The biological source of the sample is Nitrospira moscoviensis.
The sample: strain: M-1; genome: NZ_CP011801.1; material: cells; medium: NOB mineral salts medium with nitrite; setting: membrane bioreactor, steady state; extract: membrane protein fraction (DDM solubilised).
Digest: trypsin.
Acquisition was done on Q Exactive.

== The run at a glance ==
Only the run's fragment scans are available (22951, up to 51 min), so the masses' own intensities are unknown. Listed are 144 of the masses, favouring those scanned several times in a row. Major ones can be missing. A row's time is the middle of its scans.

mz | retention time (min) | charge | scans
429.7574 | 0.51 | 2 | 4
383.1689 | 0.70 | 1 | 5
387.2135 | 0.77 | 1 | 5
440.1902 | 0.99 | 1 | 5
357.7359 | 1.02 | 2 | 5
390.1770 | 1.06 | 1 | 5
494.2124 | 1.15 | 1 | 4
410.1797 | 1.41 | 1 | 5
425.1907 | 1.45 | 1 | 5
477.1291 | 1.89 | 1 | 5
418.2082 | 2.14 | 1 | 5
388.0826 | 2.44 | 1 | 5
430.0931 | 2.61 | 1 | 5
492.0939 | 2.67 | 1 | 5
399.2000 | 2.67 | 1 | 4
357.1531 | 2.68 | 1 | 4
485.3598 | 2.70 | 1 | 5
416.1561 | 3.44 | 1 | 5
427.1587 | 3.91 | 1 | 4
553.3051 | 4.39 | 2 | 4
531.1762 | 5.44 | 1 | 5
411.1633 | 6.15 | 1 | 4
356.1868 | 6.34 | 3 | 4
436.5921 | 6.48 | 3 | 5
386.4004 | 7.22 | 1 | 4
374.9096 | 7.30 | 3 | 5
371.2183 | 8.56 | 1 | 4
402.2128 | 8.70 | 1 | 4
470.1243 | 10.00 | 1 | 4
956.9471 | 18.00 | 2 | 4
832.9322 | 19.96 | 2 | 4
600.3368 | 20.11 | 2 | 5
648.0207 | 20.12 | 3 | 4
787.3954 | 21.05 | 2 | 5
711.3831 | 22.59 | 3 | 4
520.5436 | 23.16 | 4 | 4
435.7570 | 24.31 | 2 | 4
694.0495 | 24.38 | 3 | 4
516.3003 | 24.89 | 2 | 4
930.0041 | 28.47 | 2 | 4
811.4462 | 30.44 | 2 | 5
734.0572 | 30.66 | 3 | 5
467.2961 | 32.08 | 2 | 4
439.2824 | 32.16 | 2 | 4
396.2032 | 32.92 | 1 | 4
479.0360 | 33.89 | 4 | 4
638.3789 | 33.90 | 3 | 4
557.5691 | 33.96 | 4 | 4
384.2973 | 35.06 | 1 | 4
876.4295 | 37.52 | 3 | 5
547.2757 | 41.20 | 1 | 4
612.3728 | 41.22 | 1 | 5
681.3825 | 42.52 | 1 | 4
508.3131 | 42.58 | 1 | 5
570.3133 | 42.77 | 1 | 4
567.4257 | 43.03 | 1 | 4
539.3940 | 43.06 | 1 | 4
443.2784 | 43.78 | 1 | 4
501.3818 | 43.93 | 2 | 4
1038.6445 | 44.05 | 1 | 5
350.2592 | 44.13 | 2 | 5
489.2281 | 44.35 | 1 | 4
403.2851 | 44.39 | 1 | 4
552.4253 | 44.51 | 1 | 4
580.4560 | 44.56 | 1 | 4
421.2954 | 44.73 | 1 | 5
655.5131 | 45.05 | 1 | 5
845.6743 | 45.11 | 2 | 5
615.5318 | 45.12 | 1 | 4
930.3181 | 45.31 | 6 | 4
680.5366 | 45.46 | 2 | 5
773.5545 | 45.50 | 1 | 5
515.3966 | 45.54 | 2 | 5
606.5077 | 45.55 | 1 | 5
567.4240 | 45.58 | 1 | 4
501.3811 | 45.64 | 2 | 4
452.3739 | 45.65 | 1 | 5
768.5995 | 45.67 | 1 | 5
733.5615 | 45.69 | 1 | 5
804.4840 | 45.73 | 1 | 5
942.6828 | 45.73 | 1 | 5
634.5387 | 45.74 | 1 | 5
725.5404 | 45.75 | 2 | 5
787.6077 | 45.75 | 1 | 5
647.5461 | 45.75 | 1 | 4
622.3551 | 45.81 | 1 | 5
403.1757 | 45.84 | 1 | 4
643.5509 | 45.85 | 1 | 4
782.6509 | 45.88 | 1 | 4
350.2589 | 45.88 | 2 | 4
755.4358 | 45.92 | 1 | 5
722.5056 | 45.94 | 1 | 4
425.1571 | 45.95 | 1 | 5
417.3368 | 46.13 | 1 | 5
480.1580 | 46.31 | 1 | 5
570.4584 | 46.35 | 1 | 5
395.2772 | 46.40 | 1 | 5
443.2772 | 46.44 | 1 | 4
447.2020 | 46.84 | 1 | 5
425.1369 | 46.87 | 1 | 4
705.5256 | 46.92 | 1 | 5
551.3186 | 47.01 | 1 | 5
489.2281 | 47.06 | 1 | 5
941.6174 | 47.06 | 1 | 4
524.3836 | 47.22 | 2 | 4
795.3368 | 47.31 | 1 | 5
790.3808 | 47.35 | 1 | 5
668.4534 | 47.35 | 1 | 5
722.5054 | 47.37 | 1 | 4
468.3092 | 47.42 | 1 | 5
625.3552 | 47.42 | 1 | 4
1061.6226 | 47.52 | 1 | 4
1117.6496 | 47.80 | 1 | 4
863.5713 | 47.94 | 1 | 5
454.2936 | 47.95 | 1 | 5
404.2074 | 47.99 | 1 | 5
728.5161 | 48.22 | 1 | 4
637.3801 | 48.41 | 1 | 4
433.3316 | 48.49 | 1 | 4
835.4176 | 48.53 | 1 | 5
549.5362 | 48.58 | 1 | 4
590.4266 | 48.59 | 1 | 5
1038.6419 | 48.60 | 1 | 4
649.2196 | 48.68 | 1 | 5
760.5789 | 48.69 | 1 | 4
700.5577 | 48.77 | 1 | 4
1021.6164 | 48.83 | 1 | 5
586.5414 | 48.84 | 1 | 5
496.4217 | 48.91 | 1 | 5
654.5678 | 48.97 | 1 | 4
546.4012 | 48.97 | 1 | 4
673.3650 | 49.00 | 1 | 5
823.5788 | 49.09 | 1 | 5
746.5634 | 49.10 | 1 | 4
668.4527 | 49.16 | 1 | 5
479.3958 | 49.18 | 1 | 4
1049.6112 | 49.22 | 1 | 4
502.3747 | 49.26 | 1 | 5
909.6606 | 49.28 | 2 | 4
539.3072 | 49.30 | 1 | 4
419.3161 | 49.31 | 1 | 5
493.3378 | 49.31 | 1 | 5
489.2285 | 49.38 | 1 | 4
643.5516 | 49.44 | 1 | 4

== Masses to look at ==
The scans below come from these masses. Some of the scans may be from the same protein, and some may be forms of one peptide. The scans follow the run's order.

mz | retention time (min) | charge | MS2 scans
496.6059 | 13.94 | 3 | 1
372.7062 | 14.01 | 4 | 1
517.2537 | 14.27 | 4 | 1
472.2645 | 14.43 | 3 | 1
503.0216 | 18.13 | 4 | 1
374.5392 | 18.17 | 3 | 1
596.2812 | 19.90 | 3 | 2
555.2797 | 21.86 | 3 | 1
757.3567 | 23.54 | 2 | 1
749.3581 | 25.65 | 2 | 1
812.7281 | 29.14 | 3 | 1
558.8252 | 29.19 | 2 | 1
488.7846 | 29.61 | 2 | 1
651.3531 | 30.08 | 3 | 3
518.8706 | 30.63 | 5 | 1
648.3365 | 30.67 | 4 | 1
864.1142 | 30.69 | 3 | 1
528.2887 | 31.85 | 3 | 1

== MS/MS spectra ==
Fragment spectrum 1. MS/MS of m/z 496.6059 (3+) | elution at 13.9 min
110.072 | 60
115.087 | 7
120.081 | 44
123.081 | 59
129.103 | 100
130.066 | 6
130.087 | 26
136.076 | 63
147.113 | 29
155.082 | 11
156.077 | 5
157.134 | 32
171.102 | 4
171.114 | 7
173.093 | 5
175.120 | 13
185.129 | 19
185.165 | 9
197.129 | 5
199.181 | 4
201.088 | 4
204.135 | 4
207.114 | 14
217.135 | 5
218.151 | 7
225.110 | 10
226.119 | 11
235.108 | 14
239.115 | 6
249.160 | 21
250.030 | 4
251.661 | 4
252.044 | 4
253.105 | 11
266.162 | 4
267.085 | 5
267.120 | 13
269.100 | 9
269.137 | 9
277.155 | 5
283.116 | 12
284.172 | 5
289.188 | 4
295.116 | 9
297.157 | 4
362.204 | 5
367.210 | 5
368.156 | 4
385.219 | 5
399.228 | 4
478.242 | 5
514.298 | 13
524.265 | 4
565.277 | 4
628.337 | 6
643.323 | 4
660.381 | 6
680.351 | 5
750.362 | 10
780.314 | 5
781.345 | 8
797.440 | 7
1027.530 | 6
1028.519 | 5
Fragment assignments:
110.072,imm. H
120.081,imm. F
129.103,y1-H2O
130.087,y1-NH3
136.076,imm. Y
147.113,y1
157.134,a2
185.129,b2
266.162,y2-H2O
284.172,y2
367.210,y3-H2O
368.156,int(TEH)
385.219,y3
399.228,y6(2+)
660.381,y5
797.440,y6
1027.530,y8
Possible identities:
1) IAYLTEHFKTHK | confident, 99%

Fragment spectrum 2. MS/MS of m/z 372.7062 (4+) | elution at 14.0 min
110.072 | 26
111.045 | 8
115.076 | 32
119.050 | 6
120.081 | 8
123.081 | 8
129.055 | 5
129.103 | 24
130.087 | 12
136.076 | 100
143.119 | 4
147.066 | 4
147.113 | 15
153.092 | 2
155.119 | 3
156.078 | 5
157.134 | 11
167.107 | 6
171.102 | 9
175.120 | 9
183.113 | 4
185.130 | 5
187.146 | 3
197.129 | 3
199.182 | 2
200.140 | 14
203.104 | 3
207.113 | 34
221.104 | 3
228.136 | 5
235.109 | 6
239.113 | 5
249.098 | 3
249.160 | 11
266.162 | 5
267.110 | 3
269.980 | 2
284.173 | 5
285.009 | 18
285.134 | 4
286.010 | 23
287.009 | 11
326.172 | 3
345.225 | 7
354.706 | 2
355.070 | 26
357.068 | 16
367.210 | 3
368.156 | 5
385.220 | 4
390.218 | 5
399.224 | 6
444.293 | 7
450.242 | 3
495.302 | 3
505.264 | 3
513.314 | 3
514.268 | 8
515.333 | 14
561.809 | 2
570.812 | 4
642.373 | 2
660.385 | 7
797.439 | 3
Same neutral mass as scan 1, at another charge and at about the same time. Recurring here: scan 1's b2, y1, y2, y3, y5, y6 and y6(2+).
Fragment assignments:
110.072,imm. H
120.081,imm. F
129.103,y1-H2O
130.087,y1-NH3
136.076,imm. Y
147.113,y1
157.134,a2
185.130,b2
266.162,y2-H2O
284.173,y2
367.210,y3-H2O
368.156,int(TEH)
385.220,y3
390.218,y6-H2O(2+)
399.224,y6(2+)
495.302,y4-H2O
505.264,y8-H2O(2+)
513.314,y4
514.268,y8(2+)
561.809,y9-H2O(2+)
570.812,y9(2+)
642.373,y5-H2O
660.385,y5
797.439,y6
Possible identities:
1) IAYLTEHFKTHK | confident, 99%

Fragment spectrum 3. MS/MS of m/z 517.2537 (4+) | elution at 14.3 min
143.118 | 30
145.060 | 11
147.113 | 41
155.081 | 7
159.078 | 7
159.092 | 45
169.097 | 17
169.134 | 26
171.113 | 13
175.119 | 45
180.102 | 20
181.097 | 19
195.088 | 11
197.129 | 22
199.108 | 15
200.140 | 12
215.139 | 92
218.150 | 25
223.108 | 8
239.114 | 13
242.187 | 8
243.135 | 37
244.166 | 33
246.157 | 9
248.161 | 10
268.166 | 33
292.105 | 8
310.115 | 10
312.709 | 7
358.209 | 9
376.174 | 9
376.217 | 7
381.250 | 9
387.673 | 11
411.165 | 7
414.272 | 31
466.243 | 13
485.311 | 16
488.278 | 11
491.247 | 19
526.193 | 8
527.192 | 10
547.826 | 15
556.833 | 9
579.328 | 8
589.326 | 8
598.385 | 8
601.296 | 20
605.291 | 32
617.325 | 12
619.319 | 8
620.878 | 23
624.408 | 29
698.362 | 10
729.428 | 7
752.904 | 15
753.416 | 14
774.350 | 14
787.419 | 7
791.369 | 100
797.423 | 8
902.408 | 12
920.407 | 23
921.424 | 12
Fragment assignments: no ion series assigned
Possible identities: no reliable match

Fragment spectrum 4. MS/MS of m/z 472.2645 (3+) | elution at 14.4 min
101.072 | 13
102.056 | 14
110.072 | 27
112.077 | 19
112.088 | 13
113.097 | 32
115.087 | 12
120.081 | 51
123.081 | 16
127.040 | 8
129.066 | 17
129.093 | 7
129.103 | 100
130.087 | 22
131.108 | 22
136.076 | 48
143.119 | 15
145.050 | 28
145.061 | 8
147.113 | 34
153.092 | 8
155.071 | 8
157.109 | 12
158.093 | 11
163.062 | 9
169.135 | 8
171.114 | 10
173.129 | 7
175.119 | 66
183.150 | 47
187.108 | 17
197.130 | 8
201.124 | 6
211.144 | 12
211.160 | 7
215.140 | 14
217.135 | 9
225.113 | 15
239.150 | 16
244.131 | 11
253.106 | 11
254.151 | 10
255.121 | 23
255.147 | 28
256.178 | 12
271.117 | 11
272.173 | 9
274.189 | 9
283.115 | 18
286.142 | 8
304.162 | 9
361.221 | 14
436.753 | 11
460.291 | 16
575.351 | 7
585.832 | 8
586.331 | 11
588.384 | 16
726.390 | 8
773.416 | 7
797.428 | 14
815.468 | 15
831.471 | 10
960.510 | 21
Fragment assignments: no ion series assigned
Possible identities: unidentified

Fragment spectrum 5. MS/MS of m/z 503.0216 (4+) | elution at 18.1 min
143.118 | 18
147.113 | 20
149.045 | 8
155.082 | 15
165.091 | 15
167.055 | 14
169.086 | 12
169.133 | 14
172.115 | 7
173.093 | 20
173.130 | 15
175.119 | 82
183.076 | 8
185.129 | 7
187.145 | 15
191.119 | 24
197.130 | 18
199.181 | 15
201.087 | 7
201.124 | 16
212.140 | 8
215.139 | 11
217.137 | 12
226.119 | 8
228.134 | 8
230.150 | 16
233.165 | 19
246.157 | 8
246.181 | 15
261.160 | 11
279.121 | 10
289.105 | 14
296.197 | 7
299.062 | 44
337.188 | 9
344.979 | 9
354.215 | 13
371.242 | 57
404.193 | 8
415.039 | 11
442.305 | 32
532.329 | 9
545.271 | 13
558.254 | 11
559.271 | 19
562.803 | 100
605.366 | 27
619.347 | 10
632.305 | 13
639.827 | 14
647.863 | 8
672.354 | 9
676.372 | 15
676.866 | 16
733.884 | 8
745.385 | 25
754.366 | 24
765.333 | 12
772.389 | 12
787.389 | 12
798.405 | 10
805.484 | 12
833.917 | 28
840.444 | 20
Fragment assignments:
175.119,y1
187.145,a2
197.130,b2-H2O
215.139,b2
228.134,int(GGI)
354.215,y3-NH3
371.242,y3
562.803,y10(2+)
619.347,y11(2+)
647.863,y12(2+)
676.372,y13(2+)
733.884,y14(2+)
754.366,b8-H2O
772.389,b8
798.405,y15(2+)
833.917,y16(2+)
840.444,y7
Possible identities:
1) ITKAEDGGIGARGPWEPVR | confident, 99%

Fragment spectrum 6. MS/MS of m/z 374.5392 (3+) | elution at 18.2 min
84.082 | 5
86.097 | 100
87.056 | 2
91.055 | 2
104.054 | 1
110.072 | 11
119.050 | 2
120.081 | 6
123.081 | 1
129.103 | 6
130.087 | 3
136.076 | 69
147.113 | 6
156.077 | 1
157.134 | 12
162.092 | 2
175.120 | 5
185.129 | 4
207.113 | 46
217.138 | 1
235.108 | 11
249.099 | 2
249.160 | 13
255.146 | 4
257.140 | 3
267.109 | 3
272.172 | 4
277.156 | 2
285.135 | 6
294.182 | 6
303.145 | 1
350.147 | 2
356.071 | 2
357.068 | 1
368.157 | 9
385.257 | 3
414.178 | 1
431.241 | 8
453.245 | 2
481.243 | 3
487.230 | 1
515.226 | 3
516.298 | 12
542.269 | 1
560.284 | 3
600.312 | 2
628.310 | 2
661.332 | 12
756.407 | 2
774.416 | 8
Relative to scan 2, the neutral mass is about 366.20 Da lighter. Recurring here: that scan's b2 and y1. Shifted by that mass: scan 2's y5 to 294.182 (y2 here), y6 to 431.241 (y3 here).
Fragment assignments:
84.082,imm. K-NH3
86.097,imm. L/I
110.072,imm. H
120.081,imm. F
129.103,y1-H2O
130.087,y1-NH3
136.076,imm. Y
147.113,y1
157.134,a2
185.129,b2
207.113,int(AY-CO)
235.108,int(AY)
249.099,int(EH-H2O)
257.140,int(HF-CO)
267.109,int(EH)
277.156,y2-NH3
285.135,int(HF)
294.182,y2
350.147,int(TEH-H2O)
368.157,int(TEH)
414.178,int(EHF)
431.241,y3
481.243,int(LTEH)
515.226,int(TEHF)
542.269,y4-H2O
560.284,y4
661.332,y5
756.407,y6-H2O
774.416,y6
Possible identities:
1) IAYLTEHFK | confident, 99%

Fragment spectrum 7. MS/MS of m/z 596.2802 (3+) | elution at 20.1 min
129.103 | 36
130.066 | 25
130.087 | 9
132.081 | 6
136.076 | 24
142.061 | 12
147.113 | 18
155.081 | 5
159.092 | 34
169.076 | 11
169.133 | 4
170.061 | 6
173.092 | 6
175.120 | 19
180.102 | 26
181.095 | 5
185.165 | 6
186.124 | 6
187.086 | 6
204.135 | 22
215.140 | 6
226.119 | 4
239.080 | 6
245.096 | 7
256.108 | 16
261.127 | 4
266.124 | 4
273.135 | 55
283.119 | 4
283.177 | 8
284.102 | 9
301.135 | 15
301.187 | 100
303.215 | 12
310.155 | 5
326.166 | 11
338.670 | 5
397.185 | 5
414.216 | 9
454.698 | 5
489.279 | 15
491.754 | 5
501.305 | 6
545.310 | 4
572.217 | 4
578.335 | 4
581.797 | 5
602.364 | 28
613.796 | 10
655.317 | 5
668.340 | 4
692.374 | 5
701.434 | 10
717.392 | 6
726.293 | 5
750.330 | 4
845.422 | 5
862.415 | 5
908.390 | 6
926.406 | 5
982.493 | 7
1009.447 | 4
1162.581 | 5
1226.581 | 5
Fragment assignments:
129.103,y1-H2O
130.087,y1-NH3
147.113,y1
155.081,int(PG)
159.092,imm. W
186.124,y2-H2O
204.135,y2
245.096,int(M[Oxidation]P)
261.127,int(LM[Oxidation])
266.124,int(HQ)
273.135,a2
283.119,b2-H2O
283.177,y3-H2O
284.102,b2-NH3
301.135,b2
301.187,y3
397.185,b3-NH3
414.216,b3
491.754,y9(2+)
501.305,y5
581.797,y11-CH4SO(2+)
613.796,y11(2+)
726.293,int(PM[Oxidation]HQTD)
982.493,y9
1162.581,y11-CH4SO
1226.581,y11
Possible identities:
1) NWLM[Oxidation]PM[Oxidation]HQTDSLPGK | confident, 98%

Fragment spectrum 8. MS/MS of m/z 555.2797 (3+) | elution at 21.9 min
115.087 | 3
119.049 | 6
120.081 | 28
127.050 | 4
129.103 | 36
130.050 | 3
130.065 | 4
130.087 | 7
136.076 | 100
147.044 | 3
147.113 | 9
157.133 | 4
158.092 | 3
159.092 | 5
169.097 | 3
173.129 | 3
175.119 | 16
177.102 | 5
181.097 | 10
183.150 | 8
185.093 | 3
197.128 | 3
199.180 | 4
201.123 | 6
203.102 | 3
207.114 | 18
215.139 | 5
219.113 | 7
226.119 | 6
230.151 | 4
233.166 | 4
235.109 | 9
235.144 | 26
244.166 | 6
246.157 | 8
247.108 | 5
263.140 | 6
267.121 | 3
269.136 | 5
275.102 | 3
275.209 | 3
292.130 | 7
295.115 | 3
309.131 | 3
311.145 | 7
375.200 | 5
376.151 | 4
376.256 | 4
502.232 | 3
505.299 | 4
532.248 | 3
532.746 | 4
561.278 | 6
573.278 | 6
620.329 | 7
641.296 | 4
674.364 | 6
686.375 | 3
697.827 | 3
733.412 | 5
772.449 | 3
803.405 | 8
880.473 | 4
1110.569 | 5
Fragment assignments:
120.081,imm. F
129.103,y1-H2O
130.087,y1-NH3
136.076,imm. Y
147.113,y1
230.151,int(TK)
235.144,a2
263.140,b2
275.209,y2
292.130,int(YQ)
376.256,y3
505.299,y4
620.329,y5
733.412,y6
880.473,y7
1110.569,y9
Possible identities:
1) YVYQTEFLDETKK | confident, 99%

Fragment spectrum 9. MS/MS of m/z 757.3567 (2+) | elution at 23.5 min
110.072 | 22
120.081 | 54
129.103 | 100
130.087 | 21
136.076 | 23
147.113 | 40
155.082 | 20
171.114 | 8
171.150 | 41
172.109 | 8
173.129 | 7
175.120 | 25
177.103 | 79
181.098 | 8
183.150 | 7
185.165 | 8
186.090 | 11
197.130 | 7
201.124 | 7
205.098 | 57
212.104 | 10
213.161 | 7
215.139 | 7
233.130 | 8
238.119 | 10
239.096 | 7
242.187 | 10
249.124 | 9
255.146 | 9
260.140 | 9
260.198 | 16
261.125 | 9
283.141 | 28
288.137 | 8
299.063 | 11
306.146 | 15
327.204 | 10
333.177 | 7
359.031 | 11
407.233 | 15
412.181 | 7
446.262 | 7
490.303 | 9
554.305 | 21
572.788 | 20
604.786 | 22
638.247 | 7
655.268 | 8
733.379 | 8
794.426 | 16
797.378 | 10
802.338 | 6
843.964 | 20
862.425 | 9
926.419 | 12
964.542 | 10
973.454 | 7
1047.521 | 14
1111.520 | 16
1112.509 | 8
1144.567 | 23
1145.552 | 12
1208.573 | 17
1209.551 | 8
Fragment assignments:
120.081,imm. F
129.103,y1-H2O
130.087,y1-NH3
147.113,y1
177.103,a2
205.098,b2
242.187,y2-H2O
260.198,y2
283.141,int(PGQ)
288.137,b3-H2O
306.146,b3
407.233,y3
412.181,int(PGQE)
490.303,y4-CH4SO
554.305,y4
572.788,y10-CH4SO(2+)
604.786,y10(2+)
655.268,int(PGQENE)
1047.521,y9-CH4SO
1111.520,y9
1144.567,y10-CH4SO
1208.573,y10
Possible identities:
1) GFTPGQENEFM[Oxidation]IK | confident, 99%

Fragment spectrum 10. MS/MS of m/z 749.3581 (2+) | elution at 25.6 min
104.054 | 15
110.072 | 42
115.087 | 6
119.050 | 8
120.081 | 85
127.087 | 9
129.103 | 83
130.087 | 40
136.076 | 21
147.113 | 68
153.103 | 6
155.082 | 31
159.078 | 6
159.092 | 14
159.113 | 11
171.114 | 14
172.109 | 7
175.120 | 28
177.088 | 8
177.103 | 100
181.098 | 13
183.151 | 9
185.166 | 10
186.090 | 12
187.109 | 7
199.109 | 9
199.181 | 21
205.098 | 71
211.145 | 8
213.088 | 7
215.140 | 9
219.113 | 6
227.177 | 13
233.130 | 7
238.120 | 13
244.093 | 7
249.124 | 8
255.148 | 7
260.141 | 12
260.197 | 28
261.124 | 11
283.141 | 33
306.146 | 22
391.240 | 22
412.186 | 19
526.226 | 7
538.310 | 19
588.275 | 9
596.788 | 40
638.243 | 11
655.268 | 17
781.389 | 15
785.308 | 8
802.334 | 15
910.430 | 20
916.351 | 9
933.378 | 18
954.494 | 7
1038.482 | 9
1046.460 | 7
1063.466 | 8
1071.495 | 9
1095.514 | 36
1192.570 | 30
Relative to scan 9, the neutral mass is about 16.00 Da lighter. Shared peaks include scan 9's b2, b3, y1 and y2. Shifted by that mass, divided by the ion's charge: that scan's y3 to 391.240, y4 to 538.310, y9 to 1095.514, y10 to 1192.570, y10(2+) to 596.788.
Fragment assignments:
104.054,imm. M
120.081,imm. F
127.087,int(PG-CO)
129.103,y1-H2O
130.087,y1-NH3
147.113,y1
155.082,int(PG)
171.114,int(TP-CO)
177.103,a2
181.098,int(TP-H2O)
199.109,int(TP)
205.098,b2
244.093,int(EN)
249.124,int(FT)
260.197,y2
283.141,int(PGQ)
306.146,b3
391.240,y3
412.186,int(PGQE)
526.226,int(PGQEN)
538.310,y4
588.275,b6
596.788,y10(2+)
655.268,int(PGQENE)
781.389,y6
910.430,y7
1038.482,y8
1095.514,y9
1192.570,y10
Possible identities:
1) GFTPGQENEFMIK | confident, 99%

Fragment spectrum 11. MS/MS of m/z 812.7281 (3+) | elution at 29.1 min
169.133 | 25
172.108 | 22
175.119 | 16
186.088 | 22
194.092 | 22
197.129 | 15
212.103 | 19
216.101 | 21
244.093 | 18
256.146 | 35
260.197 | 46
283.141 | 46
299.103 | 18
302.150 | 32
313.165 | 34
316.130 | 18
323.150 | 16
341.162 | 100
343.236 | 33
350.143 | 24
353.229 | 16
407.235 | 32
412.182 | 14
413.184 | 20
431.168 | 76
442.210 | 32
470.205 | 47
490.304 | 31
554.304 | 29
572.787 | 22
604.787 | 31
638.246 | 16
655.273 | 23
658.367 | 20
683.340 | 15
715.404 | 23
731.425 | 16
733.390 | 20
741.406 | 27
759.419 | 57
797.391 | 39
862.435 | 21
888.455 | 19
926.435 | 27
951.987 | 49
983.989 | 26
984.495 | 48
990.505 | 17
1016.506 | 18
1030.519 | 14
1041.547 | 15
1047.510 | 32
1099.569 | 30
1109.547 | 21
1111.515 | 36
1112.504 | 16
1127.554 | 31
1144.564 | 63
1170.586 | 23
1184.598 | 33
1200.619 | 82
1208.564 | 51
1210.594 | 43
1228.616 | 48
Compared with scan 9, the neutral mass is about 922.46 Da heavier. Recurring here: scan 9's y2, y3, y4, y9, y10 and y10(2+). Shifted by that mass: scan 9's b2 to 1127.554 (b10 here), b3 to 1228.616 (b11 here).
Fragment assignments:
260.197,y2
283.141,int(PGQ)
313.165,a3
323.150,b3-H2O
341.162,b3
343.236,y3-CH4SO
353.229,int(PVR)
407.235,y3
412.182,int(PGQE)
413.184,int(PWE)
442.210,a4
470.205,b4
490.304,y4-CH4SO
554.304,y4
572.787,y10-CH4SO(2+)
604.787,y10(2+)
655.273,int(PGQENE)
658.367,int(PVRTGF)
683.340,y5
733.390,y6-CH4SO
797.391,y6
862.435,y7-CH4SO
926.435,y7
951.987,y17-CH4SO(2+)
983.989,y17(2+)
984.495,y17(2+) M+1
1047.510,y9-CH4SO
1099.569,a10
1109.547,b10-H2O
1111.515,y9
1127.554,b10
1144.564,y10-CH4SO
1200.619,a11
1208.564,y10
1210.594,b11-H2O
1228.616,b11
Possible identities:
1) GPWEPVRTGFTPGQENEFM[Oxidation]IK | confident, 99%

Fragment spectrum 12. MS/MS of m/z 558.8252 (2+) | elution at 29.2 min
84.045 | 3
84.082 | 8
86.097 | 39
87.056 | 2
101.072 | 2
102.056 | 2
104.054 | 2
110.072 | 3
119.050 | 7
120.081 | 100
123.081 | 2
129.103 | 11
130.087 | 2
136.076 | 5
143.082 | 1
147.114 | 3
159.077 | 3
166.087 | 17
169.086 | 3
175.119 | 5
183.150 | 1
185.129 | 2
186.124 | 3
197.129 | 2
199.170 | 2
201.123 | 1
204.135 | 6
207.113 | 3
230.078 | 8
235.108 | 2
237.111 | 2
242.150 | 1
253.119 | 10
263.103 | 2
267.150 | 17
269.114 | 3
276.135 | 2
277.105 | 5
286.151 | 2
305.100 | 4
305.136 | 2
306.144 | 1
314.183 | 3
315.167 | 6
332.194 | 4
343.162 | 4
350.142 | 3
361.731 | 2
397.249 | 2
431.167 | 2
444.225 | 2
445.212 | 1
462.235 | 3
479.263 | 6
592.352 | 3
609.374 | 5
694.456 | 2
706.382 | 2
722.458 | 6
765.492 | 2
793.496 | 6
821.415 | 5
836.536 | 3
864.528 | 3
Fragment assignments:
84.045,imm. E-H2O
86.097,imm. L/I
102.056,a1
120.081,imm. F
143.082,int(AA)
159.077,int(AS)
166.087,y1
185.129,int(LA)
235.108,y2-H2O
253.119,y2
286.151,b2
306.144,y3-H2O
361.731,b6(2+)
397.249,b7(2+)
479.263,b4-NH3
592.352,b5-NH3
609.374,b5
722.458,b6
793.496,b7
836.536,a8
864.528,b8
Possible identities:
1) ERPILLAASF | confident, 98%

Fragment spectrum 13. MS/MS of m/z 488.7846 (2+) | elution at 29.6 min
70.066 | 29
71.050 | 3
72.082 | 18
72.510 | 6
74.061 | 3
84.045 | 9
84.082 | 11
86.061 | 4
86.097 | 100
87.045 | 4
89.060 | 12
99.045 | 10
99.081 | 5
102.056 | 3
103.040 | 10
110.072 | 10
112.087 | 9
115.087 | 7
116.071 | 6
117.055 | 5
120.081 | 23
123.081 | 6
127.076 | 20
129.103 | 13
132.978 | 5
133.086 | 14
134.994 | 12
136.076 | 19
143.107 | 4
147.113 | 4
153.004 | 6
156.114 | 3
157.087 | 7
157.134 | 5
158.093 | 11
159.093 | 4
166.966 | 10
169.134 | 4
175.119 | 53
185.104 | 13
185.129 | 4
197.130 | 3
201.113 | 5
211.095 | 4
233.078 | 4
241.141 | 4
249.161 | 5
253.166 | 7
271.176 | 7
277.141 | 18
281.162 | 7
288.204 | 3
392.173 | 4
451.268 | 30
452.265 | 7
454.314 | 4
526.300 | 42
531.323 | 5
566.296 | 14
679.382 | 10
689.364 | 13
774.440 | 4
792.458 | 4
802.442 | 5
Fragment assignments:
86.097,imm. L/I
112.087,imm. R-NH3
136.076,imm. Y
158.093,y1-NH3
175.119,y1
185.104,b1
271.176,y2-NH3
281.162,b2-NH3
288.204,y2
451.268,y3
526.300,b4
566.296,y4
679.382,y5
689.364,b5
792.458,y6
802.442,b6
Possible identities:
1) [Formyl]-RLLDYLR | fairly confident, 85%

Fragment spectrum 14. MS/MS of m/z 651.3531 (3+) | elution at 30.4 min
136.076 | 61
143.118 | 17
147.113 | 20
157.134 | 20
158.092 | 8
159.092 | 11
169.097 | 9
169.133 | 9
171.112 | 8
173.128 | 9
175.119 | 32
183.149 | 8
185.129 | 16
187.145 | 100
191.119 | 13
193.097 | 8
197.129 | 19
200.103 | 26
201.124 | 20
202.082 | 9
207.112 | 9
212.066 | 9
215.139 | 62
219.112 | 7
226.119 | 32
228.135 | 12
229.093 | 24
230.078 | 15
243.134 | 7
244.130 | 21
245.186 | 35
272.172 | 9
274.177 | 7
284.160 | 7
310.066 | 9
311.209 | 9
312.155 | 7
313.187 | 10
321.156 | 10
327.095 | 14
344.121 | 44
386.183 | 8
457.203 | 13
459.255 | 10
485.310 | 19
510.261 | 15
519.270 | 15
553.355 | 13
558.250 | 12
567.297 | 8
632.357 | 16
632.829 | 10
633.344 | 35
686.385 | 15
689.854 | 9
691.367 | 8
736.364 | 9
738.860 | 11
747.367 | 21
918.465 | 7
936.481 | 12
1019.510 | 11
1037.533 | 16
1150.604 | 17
Fragment assignments: no ion series assigned
Possible identities: not identified

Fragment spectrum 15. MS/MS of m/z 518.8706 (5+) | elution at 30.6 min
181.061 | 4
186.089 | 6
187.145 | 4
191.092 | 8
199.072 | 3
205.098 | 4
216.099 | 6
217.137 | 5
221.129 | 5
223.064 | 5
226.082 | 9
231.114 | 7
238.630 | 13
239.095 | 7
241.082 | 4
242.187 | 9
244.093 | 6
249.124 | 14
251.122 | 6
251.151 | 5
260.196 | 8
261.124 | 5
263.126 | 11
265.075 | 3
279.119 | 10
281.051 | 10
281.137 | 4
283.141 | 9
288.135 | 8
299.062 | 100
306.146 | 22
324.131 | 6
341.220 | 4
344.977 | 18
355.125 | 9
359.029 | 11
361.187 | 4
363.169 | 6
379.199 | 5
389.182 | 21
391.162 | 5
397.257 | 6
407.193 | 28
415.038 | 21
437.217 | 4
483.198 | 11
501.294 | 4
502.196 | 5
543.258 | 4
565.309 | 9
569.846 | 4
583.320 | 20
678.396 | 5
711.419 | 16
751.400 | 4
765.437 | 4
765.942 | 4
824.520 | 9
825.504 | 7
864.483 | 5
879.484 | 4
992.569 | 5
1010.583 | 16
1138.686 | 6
Fragment assignments:
242.187,y2-H2O
260.196,y2
283.141,int(PGQ)
288.135,b3-H2O
306.146,b3
324.131,int(GEH)
379.199,a4
389.182,b4-H2O
391.162,int(NEF)
397.257,y3
407.193,b4
437.217,int(GEHI)
543.258,b6-H2O
565.309,y5-H2O
569.846,y9(2+)
583.320,y5
711.419,y6
765.437,y12(2+)
765.942,y12(2+) M+1
992.569,y8-H2O
1010.583,y8
1138.686,y9
Possible identities:
1) TGFTPGQENEFMIKWLKGEHIK | fairly confident, 90%

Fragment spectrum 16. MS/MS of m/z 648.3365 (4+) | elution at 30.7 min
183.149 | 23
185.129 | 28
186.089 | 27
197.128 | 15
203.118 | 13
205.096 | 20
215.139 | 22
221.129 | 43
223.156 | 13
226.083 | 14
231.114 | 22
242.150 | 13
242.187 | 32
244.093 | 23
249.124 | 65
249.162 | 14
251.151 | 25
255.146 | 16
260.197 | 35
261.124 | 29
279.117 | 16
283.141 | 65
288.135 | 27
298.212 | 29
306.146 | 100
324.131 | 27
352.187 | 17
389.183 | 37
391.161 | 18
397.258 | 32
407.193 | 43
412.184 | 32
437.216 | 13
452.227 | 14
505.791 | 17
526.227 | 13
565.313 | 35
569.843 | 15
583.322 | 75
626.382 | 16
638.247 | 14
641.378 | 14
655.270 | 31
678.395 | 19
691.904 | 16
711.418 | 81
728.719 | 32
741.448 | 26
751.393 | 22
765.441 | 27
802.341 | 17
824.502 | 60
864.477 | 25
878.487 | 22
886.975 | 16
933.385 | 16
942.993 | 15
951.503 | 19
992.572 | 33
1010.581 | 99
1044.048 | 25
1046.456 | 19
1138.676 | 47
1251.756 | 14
The same neutral mass as scan 15, at another charge and at about the same time. Recurring here: that scan's y2, y3, y5, y6, y8, y9, y9(2+) and y12(2+).
Fragment assignments:
186.089,int(GQ)
205.096,int(GF)
221.129,int(FT-CO)
223.156,int(HI-CO)
226.083,int(EN-H2O)
231.114,int(FT-H2O)
242.187,y2-H2O
244.093,int(EN)
249.124,int(FT)
251.151,int(HI)
260.197,y2
279.117,int(FM)
283.141,int(PGQ)
288.135,b3-H2O
306.146,b3
324.131,int(GEH)
389.183,b4-H2O
391.161,int(NEF)
397.258,y3
407.193,b4
412.184,int(PGQE)
437.216,int(GEHI)
452.227,int(KGEH)
505.791,y8(2+)
526.227,int(PGQEN)
565.313,y5-H2O
569.843,y9(2+)
583.322,y5
626.382,y10(2+)
655.270,int(PGQENE)
691.904,y11(2+)
711.418,y6
728.719,y18(3+)
765.441,y12(2+)
824.502,y7
886.975,y14(2+)
942.993,y15-NH3(2+)
951.503,y15(2+)
992.572,y8-H2O
1010.581,y8
1044.048,y17(2+)
1138.676,y9
1251.756,y10
Possible identities:
1) TGFTPGQENEFMIKWLKGEHIK | confident, 98%

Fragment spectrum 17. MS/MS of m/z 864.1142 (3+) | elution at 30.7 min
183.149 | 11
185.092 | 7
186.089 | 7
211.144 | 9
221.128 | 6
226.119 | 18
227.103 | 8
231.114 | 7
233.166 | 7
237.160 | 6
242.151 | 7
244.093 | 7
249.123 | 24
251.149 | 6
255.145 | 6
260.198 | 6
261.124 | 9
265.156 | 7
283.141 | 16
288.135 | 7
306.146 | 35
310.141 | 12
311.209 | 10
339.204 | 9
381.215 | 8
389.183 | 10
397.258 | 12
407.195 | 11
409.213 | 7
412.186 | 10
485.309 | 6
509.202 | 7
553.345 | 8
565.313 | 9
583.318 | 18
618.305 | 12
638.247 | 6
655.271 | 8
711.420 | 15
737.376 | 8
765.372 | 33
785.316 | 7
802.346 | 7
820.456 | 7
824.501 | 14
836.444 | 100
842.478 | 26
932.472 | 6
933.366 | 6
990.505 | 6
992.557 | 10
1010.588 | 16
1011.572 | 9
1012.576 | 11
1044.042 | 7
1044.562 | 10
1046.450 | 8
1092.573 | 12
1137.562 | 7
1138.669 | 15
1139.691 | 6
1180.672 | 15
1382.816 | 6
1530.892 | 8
Same neutral mass as scan 16, in a different charge state and at about the same time. Shared peaks include scan 16's y2, y3, y5, y6, y7, y8, y9 and y17(2+).
Fragment assignments:
260.198,y2
283.141,int(PGQ)
288.135,b3-H2O
306.146,b3
389.183,b4-H2O
397.258,y3
407.195,b4
412.186,int(PGQE)
565.313,y5-H2O
583.318,y5
655.271,int(PGQENE)
711.420,y6
824.501,y7
1010.588,y8
1044.042,y17(2+)
1092.573,y18(2+)
1138.669,y9
1382.816,y11
Possible identities:
1) TGFTPGQENEFMIKWLKGEHIK | confident, 98%

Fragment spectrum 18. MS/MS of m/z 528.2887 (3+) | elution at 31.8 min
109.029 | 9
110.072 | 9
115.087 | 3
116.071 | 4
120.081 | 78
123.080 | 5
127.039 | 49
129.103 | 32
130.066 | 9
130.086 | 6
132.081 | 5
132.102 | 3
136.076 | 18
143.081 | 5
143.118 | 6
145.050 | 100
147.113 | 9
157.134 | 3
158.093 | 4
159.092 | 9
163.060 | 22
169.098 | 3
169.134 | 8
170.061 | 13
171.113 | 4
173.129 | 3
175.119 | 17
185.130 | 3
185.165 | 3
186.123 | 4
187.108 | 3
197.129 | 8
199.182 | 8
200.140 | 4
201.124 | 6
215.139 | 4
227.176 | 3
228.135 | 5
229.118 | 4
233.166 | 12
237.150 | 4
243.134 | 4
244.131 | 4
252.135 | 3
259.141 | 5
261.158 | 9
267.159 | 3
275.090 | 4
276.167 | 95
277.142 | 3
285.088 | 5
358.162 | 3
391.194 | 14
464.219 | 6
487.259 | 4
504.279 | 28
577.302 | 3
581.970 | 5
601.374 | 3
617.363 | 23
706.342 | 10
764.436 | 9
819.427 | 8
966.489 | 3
Fragment assignments:
120.081,imm. F
136.076,imm. Y
158.093,y1-NH3
175.119,y1
186.123,int(GK)
199.182,int(IL-CO)
201.124,int(DL-CO)
215.139,int(LE-CO)
227.176,int(IL)
229.118,int(DL)
243.134,int(LE)
244.131,y4-NH3(2+)
259.141,y2-NH3
276.167,y2
358.162,int(DLE)
391.194,y3
464.219,b4
504.279,y4
577.302,b5
617.363,y5
706.342,b6
764.436,y6
819.427,b7
966.489,b8
Possible identities:
1) YGKDLELFILDTR | confident, 99%

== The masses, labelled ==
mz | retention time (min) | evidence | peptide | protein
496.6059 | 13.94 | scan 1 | IAYLTEHFKTHK | rpsO
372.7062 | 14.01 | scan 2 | IAYLTEHFKTHK | rpsO
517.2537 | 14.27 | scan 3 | unlabelled | -
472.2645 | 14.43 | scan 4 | unlabelled | -
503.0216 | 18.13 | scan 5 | ITKAEDGGIGARGPWEPVR | Putative Nitrite oxidoreductase, alpha subunit (A0A0K2GJY5)
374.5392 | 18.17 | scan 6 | IAYLTEHFK | rpsO
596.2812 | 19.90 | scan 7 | NWLM[Oxidation]PM[Oxidation]HQTDSLPGK | Putative Nitrite oxidoreductase, alpha subunit (A0A0K2GJY5)
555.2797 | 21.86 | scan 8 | YVYQTEFLDETKK | Putative Transposon Tn7 transposition protein TnsB (A0A0K2GJK8)
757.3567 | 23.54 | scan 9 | GFTPGQENEFM[Oxidation]IK | Putative Nitrite oxidoreductase, alpha subunit (A0A0K2GJY5)
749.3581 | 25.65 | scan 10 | GFTPGQENEFMIK | Putative Nitrite oxidoreductase, alpha subunit (A0A0K2GJY5)
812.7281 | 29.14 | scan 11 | GPWEPVRTGFTPGQENEFM[Oxidation]IK | Putative Nitrite oxidoreductase, alpha subunit (A0A0K2GJY5)
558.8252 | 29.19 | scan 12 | ERPILLAASF | Uncharacterized protein (A0A0K2G711)
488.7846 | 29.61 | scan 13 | [Formyl]-RLLDYLR | rpsO
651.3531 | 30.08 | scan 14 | unlabelled | -
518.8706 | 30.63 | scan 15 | TGFTPGQENEFMIKWLKGEHIK | Putative Nitrite oxidoreductase, alpha subunit (A0A0K2GJY5)
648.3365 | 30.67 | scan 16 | TGFTPGQENEFMIKWLKGEHIK | Putative Nitrite oxidoreductase, alpha subunit (A0A0K2GJY5)
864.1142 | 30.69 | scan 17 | TGFTPGQENEFMIKWLKGEHIK | Putative Nitrite oxidoreductase, alpha subunit (A0A0K2GJY5)
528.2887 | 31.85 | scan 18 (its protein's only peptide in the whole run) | YGKDLELFILDTR | Phosphodiesterase/alkaline phosphatase D (A0A0K2G8U6) (rests on one peptide)

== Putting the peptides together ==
- Scans 1, 2, 6 and 13: 3 peptides of Small ribosomal subunit protein uS15 (rpsO, A0A0K2GIR7). These scans cover residues 36-47 and 65-71 of its 89 residues.
- Scans 5, 7, 9, 10, 11, 15, 16 and 17: 5 peptides of Putative Nitrite oxidoreductase, alpha subunit (NITMOv2_4538, A0A0K2GJY5). These scans cover residues 1059-1073 and 1102-1142 of its 1145 residues.